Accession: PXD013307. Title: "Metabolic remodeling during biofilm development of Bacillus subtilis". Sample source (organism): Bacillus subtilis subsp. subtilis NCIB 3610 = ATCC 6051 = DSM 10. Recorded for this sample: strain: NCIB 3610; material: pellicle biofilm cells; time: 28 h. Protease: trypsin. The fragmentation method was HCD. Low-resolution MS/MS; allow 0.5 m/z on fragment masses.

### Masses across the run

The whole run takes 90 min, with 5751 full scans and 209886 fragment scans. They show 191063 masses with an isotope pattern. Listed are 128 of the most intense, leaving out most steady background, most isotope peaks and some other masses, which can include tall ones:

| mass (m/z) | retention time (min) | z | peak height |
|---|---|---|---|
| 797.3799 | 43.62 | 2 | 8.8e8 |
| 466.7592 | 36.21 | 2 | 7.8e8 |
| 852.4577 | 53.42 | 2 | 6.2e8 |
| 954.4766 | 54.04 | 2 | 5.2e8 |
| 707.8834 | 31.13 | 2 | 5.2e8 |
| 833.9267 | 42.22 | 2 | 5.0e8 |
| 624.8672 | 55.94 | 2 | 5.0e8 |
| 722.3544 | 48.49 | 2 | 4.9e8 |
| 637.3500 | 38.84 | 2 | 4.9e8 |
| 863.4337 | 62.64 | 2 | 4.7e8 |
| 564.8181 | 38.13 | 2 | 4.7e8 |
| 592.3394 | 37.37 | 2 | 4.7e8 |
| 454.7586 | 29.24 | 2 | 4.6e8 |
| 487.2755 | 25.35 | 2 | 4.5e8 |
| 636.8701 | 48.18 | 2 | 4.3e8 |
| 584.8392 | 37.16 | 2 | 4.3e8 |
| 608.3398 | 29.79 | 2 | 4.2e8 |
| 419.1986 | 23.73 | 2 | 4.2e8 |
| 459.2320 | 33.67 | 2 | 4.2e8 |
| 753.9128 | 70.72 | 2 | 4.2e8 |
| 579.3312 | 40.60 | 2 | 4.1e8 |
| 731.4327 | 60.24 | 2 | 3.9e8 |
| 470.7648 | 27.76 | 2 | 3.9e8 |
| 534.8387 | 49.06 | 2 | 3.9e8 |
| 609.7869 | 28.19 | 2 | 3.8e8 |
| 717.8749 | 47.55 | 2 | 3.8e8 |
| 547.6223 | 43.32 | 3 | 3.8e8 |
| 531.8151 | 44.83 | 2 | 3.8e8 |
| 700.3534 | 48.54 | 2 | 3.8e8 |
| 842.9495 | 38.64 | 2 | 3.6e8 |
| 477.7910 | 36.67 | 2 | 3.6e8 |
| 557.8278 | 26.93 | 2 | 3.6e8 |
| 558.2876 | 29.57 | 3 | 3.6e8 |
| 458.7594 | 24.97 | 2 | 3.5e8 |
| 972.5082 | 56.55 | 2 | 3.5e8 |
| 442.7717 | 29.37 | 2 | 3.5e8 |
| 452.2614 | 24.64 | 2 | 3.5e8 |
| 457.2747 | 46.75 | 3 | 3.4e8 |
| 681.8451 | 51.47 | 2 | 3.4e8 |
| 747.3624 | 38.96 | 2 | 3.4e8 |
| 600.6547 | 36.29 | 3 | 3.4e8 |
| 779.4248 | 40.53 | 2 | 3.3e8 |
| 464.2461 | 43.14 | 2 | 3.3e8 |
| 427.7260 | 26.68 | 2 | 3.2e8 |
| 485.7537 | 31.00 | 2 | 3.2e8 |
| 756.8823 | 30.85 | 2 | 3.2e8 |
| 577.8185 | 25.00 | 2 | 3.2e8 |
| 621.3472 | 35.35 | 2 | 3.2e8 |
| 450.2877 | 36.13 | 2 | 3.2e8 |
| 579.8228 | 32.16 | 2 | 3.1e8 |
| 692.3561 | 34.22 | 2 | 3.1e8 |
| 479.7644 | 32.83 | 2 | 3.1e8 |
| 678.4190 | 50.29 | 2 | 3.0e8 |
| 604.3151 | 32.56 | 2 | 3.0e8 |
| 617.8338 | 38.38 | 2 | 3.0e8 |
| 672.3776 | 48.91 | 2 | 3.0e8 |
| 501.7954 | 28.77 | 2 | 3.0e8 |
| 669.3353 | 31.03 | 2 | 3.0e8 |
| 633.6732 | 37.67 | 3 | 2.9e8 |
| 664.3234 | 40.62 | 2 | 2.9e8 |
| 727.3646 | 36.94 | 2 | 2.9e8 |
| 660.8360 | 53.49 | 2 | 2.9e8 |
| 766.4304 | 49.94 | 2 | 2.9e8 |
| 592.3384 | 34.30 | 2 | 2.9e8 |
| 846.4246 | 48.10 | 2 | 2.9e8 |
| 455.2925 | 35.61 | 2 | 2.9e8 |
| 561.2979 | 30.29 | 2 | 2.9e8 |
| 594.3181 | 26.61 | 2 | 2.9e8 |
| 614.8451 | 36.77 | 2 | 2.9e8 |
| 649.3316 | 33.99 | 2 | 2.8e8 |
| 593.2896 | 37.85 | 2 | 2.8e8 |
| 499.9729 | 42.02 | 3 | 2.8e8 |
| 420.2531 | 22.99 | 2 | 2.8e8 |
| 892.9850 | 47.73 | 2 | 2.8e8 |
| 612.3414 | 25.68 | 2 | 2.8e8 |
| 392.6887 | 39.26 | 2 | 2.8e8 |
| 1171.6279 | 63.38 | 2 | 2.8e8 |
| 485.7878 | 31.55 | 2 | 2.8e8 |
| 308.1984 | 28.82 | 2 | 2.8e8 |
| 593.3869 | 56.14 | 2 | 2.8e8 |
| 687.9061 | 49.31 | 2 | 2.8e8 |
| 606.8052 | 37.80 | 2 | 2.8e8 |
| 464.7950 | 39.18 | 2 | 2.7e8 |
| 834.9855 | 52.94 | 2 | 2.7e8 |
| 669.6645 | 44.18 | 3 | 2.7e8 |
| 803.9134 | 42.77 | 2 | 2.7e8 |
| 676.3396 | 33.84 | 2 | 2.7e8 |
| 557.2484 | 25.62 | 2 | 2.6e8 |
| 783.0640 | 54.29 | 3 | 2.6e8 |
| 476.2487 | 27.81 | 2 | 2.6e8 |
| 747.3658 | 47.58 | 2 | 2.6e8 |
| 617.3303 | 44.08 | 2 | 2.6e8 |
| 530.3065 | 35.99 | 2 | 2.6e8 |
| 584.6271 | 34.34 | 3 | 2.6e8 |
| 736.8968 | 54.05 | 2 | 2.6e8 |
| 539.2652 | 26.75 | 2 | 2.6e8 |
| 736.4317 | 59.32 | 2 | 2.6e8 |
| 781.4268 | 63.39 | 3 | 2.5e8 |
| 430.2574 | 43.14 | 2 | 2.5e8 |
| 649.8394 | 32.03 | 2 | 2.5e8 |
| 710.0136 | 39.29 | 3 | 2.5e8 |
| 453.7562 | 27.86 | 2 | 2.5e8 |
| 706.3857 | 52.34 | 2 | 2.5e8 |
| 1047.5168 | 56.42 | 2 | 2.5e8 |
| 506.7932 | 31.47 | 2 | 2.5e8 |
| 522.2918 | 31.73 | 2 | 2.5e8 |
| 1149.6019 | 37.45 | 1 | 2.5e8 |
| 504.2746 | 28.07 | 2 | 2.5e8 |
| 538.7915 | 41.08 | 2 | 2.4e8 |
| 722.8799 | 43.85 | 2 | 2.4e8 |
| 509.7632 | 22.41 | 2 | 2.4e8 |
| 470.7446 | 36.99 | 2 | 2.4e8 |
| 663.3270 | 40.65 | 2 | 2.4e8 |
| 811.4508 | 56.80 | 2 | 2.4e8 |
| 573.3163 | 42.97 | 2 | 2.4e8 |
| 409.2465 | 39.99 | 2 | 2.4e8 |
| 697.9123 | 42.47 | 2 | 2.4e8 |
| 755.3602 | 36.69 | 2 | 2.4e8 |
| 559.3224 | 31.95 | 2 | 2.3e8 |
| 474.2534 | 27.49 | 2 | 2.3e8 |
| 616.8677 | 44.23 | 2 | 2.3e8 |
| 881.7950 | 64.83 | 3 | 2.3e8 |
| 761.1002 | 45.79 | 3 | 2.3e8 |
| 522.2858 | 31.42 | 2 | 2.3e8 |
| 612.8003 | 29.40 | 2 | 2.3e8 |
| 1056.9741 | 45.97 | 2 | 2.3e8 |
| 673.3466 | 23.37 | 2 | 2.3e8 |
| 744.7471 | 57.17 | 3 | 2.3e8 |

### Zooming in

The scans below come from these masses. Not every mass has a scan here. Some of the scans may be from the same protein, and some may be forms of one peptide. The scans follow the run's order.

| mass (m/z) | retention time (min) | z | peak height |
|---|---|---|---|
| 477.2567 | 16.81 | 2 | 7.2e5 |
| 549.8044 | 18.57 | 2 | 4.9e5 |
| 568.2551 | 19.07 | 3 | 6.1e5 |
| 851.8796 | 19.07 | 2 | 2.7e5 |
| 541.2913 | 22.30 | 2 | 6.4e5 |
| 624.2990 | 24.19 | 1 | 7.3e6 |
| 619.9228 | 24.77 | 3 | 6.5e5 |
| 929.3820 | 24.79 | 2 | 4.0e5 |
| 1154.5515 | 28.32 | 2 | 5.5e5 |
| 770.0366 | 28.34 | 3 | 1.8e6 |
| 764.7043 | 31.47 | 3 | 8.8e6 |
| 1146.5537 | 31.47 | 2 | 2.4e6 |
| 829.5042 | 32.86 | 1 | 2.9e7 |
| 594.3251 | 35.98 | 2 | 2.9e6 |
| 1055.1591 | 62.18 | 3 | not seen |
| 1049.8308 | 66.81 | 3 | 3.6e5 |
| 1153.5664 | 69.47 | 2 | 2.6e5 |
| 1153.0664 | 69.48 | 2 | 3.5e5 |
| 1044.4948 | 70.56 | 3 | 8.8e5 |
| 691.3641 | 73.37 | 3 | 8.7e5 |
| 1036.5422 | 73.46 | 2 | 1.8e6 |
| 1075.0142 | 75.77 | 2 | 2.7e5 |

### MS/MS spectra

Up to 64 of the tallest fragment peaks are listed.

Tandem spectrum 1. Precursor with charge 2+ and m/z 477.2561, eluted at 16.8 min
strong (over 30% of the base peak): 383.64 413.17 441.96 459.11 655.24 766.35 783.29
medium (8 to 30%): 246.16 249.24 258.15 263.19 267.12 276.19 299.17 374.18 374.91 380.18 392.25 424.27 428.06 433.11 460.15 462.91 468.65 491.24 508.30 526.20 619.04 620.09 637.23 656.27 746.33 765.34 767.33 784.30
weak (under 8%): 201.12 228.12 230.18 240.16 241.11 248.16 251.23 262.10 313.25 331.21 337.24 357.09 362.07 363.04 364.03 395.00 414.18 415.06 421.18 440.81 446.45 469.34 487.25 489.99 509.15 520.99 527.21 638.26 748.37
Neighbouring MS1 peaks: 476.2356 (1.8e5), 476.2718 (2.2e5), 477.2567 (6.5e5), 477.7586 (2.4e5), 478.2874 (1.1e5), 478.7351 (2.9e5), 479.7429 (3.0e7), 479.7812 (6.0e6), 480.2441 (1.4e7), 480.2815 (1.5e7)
Suggested sequence: AVQELHEK, almost certain, 99%
Peak assignments:
y_2	276.19
y_3	413.17
y_4	526.20
y_5	655.24
y_6	783.29
y_6^2	392.25
y_7^2	441.96
b_3	299.17
b_4	428.06
y_5-18	637.23
y_6-18	765.34
y_3 isotope	414.18
y_4 isotope	527.21
y_5 isotope	656.27
y_6 isotope	784.30

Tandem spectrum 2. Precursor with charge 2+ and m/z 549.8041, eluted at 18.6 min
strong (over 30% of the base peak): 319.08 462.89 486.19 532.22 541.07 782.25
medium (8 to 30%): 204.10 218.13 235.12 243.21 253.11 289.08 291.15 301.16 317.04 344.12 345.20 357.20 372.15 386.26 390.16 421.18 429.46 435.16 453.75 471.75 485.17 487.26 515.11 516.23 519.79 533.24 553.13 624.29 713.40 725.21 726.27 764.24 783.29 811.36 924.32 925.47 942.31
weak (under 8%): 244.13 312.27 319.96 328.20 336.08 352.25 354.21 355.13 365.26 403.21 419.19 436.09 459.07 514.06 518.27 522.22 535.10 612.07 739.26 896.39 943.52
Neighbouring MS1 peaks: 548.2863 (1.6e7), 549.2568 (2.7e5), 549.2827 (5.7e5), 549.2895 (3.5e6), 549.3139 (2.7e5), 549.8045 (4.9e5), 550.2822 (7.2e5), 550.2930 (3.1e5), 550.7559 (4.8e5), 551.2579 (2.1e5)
Suggested sequence: QTRPEAAGLR, almost certain, 99%
Peak assignments:
y_3	345.20
y_7	713.40
y_7^2	357.20
y_9^2	486.19
b_3	386.26
b_8	811.36
b_9	924.32
b_9^2	462.89
y_3-17	328.20
a_9	896.39
precursor-18^2	541.07
b_9 isotope	925.47

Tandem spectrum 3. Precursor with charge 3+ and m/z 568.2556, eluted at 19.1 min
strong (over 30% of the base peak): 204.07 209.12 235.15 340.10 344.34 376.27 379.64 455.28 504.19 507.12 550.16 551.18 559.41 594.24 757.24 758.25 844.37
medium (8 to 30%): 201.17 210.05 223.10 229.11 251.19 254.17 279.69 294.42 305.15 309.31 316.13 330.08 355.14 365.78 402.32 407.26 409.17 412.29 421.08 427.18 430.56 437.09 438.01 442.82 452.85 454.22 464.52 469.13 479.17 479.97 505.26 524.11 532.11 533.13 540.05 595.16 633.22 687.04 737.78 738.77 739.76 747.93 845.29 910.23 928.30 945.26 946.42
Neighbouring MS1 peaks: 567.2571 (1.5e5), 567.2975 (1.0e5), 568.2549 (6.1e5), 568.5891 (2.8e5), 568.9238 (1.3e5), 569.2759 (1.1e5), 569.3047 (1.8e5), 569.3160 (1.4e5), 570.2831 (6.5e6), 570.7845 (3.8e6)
Suggested sequence: AHPHDEATSYSMATGK, almost certain, 99%
Peak assignments:
y_2	204.07
y_3	305.15
y_4	376.27
y_5	507.12
y_6	594.24
y_7	757.24
y_8	844.37
y_9	945.26
y_14^2	747.93
b_2	209.12
b_5^2	279.69
b_6	687.04
b_6^2	344.34
b_7	758.25
b_9	946.42
y_6 isotope	595.16
y_8 isotope	845.29

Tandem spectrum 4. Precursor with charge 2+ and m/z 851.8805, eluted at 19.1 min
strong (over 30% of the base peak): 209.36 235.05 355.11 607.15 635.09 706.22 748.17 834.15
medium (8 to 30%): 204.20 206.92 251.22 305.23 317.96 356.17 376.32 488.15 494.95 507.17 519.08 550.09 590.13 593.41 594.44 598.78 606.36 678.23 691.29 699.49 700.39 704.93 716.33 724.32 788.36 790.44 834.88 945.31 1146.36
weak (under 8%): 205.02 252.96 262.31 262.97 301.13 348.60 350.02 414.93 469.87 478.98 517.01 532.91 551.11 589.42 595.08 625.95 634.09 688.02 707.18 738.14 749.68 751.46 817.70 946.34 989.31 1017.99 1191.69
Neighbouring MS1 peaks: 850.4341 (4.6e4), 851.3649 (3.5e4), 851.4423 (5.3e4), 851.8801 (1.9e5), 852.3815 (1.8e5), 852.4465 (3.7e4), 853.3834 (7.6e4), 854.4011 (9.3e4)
The same neutral mass as scan 3, at another charge and at about the same time. Recurring here: that scan's b_2, y_2, y_3, y_4, y_5, y_9 and y_14^2.
Suggested sequence: AHPHDEATSYSMATGK, almost certain, 99%
Peak assignments:
y_2	204.20
y_3	305.23
y_4	376.32
y_5	507.17
y_9	945.31
y_13^2	699.49
y_14^2	748.17
b_2	209.36
b_11^2	598.78

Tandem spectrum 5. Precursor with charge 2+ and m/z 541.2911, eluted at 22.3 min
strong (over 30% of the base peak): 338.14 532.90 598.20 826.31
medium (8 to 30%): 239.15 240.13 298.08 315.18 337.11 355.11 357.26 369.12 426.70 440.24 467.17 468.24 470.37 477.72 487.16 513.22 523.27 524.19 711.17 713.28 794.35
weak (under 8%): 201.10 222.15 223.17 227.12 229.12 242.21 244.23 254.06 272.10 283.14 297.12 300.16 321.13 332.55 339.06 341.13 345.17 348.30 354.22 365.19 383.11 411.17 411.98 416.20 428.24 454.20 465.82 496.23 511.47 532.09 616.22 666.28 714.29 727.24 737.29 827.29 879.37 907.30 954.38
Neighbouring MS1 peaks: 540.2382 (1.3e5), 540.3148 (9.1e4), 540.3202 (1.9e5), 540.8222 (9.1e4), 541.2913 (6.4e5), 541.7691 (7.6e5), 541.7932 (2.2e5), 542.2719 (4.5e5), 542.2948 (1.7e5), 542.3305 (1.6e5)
Relative to scan 2, this peptide measures about 17.03 Da lighter. Shared peaks include that scan's y_3, y_7 and y_7^2. Moved by the same mass: scan 2's b_3 to 369.12, b_8 to 794.35, b_9 to 907.30.
Suggested sequence: [-17.0265]-QTRPEAAGLR, almost certain, 98%
Peak assignments:
y_3	345.17
y_4	416.20
y_5	487.16
y_6	616.22
y_7	713.28
y_7^2	357.26
b_3	369.12
b_5^2	298.08
b_6	666.28
b_7	737.29
b_8	794.35
b_9	907.30
a_3	341.13
y_7 isotope	714.29

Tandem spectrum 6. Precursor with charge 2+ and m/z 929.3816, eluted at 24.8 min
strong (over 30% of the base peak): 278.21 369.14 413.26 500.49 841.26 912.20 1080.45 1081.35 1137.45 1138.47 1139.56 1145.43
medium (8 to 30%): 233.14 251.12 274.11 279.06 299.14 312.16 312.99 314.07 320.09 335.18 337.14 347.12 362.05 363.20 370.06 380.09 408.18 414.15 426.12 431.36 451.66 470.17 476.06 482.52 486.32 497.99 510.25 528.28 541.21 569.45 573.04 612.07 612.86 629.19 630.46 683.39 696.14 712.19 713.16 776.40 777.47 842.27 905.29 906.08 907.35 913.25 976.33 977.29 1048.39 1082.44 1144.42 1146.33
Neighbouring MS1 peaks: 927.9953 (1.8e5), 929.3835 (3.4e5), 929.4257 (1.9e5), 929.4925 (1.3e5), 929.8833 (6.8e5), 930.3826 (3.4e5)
Suggested sequence: GGYYSEGPAAEM[+15.9949]EMGHR, almost certain, 98%
Peak assignments:
y_2	312.16
y_3	369.14
y_5	629.19
y_6	776.40
y_7	905.29
y_8	976.33
y_10	1144.42
b_3	278.21
b_5	528.28
b_7-18	696.14
y_6 isotope	777.47
y_8 isotope	977.29

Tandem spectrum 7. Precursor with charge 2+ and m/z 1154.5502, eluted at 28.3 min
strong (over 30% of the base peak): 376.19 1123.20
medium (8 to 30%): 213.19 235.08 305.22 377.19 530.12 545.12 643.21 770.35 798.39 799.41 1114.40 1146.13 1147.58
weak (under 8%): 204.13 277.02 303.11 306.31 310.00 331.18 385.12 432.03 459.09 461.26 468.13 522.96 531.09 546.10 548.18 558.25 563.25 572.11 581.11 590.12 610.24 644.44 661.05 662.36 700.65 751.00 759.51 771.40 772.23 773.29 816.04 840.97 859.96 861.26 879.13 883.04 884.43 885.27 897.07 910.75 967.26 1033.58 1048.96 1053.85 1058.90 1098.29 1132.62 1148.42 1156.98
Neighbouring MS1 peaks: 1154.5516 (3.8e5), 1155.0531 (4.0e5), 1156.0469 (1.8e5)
Suggested sequence: VLYITAHPHDEATSYSM[+15.9949]ATGK, almost certain, 98%
Peak assignments:
y_2	204.13
y_3	305.22
y_6	610.24
y_7	773.29
y_16^2	859.96
b_2	213.19
b_7	798.39
b_10	1147.58
b_6-18	643.21
a_4	461.26
a_7	770.35
y_4 or b_3	376.19
b_10 isotope	1148.42

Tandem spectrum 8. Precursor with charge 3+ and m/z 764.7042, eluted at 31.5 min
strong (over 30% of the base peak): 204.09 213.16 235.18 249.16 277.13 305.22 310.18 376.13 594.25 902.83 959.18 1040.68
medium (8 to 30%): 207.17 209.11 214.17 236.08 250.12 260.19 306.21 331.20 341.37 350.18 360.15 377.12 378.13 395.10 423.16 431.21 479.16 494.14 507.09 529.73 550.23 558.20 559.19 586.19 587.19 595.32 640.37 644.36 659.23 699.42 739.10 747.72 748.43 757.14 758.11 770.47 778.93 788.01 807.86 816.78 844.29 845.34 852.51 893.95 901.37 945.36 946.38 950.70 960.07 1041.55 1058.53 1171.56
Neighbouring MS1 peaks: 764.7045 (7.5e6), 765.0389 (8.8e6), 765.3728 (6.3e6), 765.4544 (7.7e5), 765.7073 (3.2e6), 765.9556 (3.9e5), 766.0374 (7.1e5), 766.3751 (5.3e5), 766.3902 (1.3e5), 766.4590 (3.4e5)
Against scan 7, the neutral mass is about 16.00 Da lighter. Shared peaks include that scan's b_2, y_2 and y_3. Shifted by that mass: that scan's y_6 to 594.25.
Suggested sequence: VLYITAHPHDEATSYSMATGK, almost certain, 99%
Peak assignments:
y_2	204.09
y_3	305.22
y_5	507.09
y_6	594.25
y_8	844.29
y_9	945.36
y_13^2	699.42
y_14^2	747.72
y_15^2	816.78
y_17^2	902.83
y_19^2	1040.68
b_2	213.16
y_4 or b_3	376.13
y_18^2 or b_17^2	959.18
y_6 isotope	595.32
y_8 isotope	845.34
y_9 isotope	946.38

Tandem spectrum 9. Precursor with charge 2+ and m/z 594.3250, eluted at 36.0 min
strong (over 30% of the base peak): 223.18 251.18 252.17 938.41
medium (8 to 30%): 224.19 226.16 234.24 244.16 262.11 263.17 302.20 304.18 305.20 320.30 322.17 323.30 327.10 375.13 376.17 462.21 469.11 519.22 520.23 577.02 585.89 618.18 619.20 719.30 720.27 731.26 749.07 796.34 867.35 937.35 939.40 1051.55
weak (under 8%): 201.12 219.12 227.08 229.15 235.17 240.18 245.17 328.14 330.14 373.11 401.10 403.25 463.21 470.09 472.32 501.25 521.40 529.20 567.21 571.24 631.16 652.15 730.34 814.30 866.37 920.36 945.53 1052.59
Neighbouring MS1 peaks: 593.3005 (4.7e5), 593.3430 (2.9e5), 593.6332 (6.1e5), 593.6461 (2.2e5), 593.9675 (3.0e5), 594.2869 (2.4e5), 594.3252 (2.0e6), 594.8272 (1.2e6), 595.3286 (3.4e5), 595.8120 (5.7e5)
Suggested sequence: HLAFTVGSLDK, almost certain, 99%
Peak assignments:
y_2	262.11
y_3	375.13
y_4	462.21
y_5	519.22
y_6	618.18
y_7	719.30
y_8	866.37
y_9	937.35
b_2	251.18
b_3	322.17
y_2-18	244.16
y_5-18	501.25
y_9-17	920.36
b_3-18	304.18
a_2	223.18
b_4 or y_9^2	469.11

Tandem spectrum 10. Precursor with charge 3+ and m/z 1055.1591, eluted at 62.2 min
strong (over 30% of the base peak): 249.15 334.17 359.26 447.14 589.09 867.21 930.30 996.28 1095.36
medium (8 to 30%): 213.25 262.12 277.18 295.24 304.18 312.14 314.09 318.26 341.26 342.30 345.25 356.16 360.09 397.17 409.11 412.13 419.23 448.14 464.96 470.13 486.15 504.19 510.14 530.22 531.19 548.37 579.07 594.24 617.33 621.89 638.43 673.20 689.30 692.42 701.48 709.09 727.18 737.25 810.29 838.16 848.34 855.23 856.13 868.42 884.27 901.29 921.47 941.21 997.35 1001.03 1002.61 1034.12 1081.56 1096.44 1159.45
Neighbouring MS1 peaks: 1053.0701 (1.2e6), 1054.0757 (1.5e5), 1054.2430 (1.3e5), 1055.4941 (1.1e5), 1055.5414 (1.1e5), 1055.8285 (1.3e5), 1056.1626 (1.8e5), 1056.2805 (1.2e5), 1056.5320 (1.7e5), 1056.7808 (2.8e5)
Suggested sequence: YIGIM[+15.9949]M[+15.9949]NFFGVPSFDGIFVEGHNAEPDK, almost certain, 99%
Peak assignments:
y_2	262.12
y_3	359.26
y_6	673.20
y_7	810.29
y_8	867.21
y_9	996.28
y_10	1095.36
y_10^2	548.37
y_11^2	621.89
y_14^3	510.14
y_17^2	930.30
y_20^2	1081.56
y_27^3	1001.03
b_2	277.18
b_3	334.17
b_4	447.14
b_5	594.24
b_7	855.23
y_4-18	470.13
a_2	249.15
y_15^2 or b_7-17	838.16
y_3 isotope	360.09
b_4 isotope	448.14
y_9 isotope	997.35
y_10 isotope	1096.44

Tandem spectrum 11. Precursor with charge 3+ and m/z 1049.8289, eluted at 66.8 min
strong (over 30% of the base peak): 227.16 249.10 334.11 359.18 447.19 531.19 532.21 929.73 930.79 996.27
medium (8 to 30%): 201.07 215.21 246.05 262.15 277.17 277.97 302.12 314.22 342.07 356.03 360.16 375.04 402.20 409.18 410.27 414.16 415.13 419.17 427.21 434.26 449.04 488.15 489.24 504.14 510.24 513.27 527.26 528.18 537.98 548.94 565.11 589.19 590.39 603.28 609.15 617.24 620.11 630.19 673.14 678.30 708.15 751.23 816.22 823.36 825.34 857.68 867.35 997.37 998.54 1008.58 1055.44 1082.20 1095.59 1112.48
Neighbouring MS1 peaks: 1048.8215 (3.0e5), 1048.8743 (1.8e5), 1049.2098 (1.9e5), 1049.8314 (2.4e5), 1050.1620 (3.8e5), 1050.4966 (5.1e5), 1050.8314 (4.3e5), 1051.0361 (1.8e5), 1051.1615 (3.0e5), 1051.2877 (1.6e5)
Relative to scan 10, the neutral mass is about 15.99 Da lighter. The peaks in common include scan 10's b_3, b_4, y_2, y_3, y_6, y_8, y_9 and y_10.
Suggested sequence: YIGIMM[+15.9949]NFFGVPSFDGIFVEGHNAEPDK, more likely than not, 65%; or YIGIM[+15.9949]MNFFGVPSFDGIFVEGHNAEPDK, less likely, 25%
The fragments leave the site open.
Peak assignments, taking the likeliest candidate:
y_2	262.15
y_3	359.18
y_4	488.15
y_6	673.14
y_8	867.35
y_8^2	434.26
y_9	996.27
y_10	1095.59
y_12^2	678.30
y_17^2	929.73
b_2	277.17
b_3	334.11
b_4	447.19
a_2	249.10
a_4	419.17
y_3 isotope	360.16
y_9 isotope	997.37

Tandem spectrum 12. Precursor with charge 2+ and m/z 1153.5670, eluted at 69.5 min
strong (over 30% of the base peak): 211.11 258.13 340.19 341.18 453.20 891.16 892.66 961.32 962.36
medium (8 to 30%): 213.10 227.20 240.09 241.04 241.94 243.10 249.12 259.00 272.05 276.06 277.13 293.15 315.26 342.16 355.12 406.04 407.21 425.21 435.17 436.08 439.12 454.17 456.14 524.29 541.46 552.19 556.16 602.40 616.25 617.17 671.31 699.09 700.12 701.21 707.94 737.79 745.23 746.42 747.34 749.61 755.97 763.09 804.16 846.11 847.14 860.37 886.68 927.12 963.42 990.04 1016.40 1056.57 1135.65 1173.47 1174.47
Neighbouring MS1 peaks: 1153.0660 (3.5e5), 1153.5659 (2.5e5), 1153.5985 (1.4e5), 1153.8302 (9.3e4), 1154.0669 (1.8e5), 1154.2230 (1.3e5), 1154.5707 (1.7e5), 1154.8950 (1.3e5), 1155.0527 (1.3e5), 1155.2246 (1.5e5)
Suggested sequence: RFTFFFDPDQLPLELYEQ picked at isotope +1, almost certain, 99%
Peak assignments:
y_3	439.12
y_7	891.16
b_7	961.32
b_9	1173.47
a_4	524.29
a_5	671.31
y_2 or a_2	276.06
y_4 or b_4	552.19

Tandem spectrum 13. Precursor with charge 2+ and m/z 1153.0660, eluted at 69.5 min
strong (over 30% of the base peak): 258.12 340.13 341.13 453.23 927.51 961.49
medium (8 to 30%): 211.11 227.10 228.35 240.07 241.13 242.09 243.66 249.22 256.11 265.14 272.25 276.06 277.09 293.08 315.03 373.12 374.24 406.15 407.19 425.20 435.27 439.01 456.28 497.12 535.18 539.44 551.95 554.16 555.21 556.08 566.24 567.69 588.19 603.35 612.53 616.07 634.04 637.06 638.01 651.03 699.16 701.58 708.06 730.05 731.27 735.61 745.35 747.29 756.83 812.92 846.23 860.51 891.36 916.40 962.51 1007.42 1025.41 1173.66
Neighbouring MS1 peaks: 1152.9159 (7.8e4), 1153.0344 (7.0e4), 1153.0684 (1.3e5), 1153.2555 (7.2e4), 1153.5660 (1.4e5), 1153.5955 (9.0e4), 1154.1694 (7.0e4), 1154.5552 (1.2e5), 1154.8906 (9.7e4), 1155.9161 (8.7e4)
Suggested sequence: RFTFFFDPDQLPLELYEQ, almost certain, 99%
Peak assignments:
y_3	439.01
y_7	891.36
b_5	699.16
b_6	846.23
b_7	961.49
y_2 or a_2	276.06
b_4-17 or y_4-17	535.18
y_4 or b_4	551.95
b_7 isotope	962.51

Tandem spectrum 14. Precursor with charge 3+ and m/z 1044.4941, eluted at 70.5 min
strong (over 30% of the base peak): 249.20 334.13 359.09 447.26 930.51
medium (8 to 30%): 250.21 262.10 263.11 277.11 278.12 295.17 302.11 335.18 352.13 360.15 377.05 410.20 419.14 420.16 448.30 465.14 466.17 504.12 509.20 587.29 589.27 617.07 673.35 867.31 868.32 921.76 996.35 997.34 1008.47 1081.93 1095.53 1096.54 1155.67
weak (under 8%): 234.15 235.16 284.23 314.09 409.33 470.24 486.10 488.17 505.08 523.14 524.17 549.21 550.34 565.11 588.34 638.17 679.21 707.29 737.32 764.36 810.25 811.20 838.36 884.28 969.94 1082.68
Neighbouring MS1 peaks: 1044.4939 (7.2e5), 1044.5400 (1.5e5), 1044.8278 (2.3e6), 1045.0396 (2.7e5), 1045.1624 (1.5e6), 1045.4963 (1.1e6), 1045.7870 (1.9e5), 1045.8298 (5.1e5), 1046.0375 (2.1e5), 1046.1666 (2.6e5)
Relative to scan 10, the neutral mass is about 32.00 Da lighter. Shared peaks include scan 10's y_2, y_3, y_6, y_7, y_8, y_9, y_10 and y_20^2.
Suggested sequence: YIGIMMNFFGVPSFDGIFVEGHNAEPDK, almost certain, 99%
Peak assignments:
y_2	262.10
y_3	359.09
y_4	488.17
y_6	673.35
y_7	810.25
y_8	867.31
y_9	996.35
y_10	1095.53
y_14^2	764.36
y_15^2	838.36
y_19^2	1008.47
y_20^2	1081.93
b_2	277.11
b_3	334.13
b_4	447.26
y_4-18	470.24
a_2	249.20
y_3 isotope	360.15
b_4 isotope	448.30
y_8 isotope	868.32
y_9 isotope	997.34
y_10 isotope	1096.54

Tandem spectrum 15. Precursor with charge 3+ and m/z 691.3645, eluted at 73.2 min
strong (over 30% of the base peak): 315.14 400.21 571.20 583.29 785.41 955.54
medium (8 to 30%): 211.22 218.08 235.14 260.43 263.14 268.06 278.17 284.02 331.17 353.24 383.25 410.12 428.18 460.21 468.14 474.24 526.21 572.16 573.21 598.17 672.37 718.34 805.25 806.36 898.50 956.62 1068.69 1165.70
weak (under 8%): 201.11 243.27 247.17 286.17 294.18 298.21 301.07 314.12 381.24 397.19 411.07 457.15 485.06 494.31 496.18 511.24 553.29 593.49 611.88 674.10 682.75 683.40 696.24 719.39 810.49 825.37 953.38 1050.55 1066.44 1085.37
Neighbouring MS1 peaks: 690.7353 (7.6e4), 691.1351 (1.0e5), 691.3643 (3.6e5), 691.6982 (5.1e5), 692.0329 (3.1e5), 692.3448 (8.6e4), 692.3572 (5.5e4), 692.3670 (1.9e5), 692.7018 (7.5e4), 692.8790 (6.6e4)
Suggested sequence: YVFVTPLWNFSFPPVMK, almost certain, 99%
Peak assignments:
y_2	278.17
y_4	474.24
y_5	571.20
y_5^2	286.17
y_6	718.34
y_7	805.25
y_9	1066.44
y_11^2	683.40
b_2	263.14
b_3	410.12
y_4-17	457.15
y_5-18	553.29
a_2	235.14
y_5 isotope	572.16
y_7 isotope	806.36

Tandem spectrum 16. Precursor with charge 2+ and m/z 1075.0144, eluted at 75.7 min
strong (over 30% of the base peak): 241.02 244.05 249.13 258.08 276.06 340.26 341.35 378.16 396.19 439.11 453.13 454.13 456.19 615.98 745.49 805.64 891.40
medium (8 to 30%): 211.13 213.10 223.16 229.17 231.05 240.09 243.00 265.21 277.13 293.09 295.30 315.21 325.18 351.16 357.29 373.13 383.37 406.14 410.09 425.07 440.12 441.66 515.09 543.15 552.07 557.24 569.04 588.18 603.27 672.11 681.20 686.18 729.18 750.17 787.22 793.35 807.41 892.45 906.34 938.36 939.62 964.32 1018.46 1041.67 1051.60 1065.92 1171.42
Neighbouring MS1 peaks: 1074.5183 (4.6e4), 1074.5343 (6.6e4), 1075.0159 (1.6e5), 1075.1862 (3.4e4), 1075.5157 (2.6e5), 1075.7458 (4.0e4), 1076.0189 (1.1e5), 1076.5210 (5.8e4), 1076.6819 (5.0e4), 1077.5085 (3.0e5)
Compared with scan 13, this peptide measures about 156.10 Da lighter. The peaks in common include scan 13's y_3 and y_7. Moved by the same mass: scan 13's b_5 to 543.15 (b_4 here).
Suggested sequence: FTFFFDPDQLPLELYEQ, almost certain, 99%
Peak assignments:
y_2	276.06
y_3	439.11
y_5	681.20
y_7	891.40
b_2	249.13
b_3	396.19
b_4	543.15
y_2-18	258.08
b_2-18	231.05
b_3-18	378.16
b_6-18	787.22
precursor-18^2	1065.92
y_3 isotope	440.12
y_7 isotope	892.45

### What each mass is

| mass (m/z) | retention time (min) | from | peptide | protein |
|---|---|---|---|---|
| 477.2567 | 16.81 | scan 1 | AVQELHEK | ywkD |
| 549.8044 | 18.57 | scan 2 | QTRPEAAGLR | ywkD |
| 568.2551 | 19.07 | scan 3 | AHPHDEATSYSMATGK | azoR2 |
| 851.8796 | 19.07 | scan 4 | AHPHDEATSYSMATGK | azoR2 |
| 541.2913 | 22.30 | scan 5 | [-17.0265]-QTRPEAAGLR | ywkD |
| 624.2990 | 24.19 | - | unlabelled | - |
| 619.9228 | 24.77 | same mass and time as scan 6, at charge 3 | GGYYSEGPAAEM[+15.9949]EMGHR | azoR2 |
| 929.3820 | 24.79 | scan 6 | GGYYSEGPAAEM[+15.9949]EMGHR | azoR2 |
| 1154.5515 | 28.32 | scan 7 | VLYITAHPHDEATSYSM[+15.9949]ATGK | azoR2 |
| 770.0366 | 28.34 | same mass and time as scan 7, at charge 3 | VLYITAHPHDEATSYSM[+15.9949]ATGK | azoR2 |
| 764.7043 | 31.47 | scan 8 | VLYITAHPHDEATSYSMATGK | azoR2 |
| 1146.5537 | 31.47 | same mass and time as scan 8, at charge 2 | VLYITAHPHDEATSYSMATGK | azoR2 |
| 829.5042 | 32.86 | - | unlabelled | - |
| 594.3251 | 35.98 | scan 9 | HLAFTVGSLDK | ywkD |
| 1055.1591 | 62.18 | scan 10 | YIGIM[+15.9949]M[+15.9949]NFFGVPSFDGIFVEGHNAEPDK | azoR2 |
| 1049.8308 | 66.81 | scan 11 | YIGIMM[+15.9949]NFFGVPSFDGIFVEGHNAEPDK (site uncertain) | azoR2 |
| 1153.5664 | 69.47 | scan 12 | RFTFFFDPDQLPLELYEQ picked at isotope +1 | ywkD |
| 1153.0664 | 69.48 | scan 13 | RFTFFFDPDQLPLELYEQ | ywkD |
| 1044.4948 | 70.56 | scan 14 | YIGIMMNFFGVPSFDGIFVEGHNAEPDK | azoR2 |
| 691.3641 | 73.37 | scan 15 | YVFVTPLWNFSFPPVMK | azoR2 |
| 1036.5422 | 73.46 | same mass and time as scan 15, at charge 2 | YVFVTPLWNFSFPPVMK | azoR2 |
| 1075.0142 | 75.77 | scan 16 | FTFFFDPDQLPLELYEQ | ywkD |

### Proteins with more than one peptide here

- Scans 1, 2, 5, 9, 12, 13 and 16: 5 peptides of Uncharacterized protein YwkD (ywkD, P45871). These scans cover residues 67-95 and 111-128 of its 128 residues.
- Scans 3, 4, 6, 7, 8, 10, 11, 14 and 15: 5 peptides of FMN-dependent NADH:quinone oxidoreductase 2 (azoR2, O32224). These scans cover residues 4-24, 96-112 and 148-192 of its 211 residues.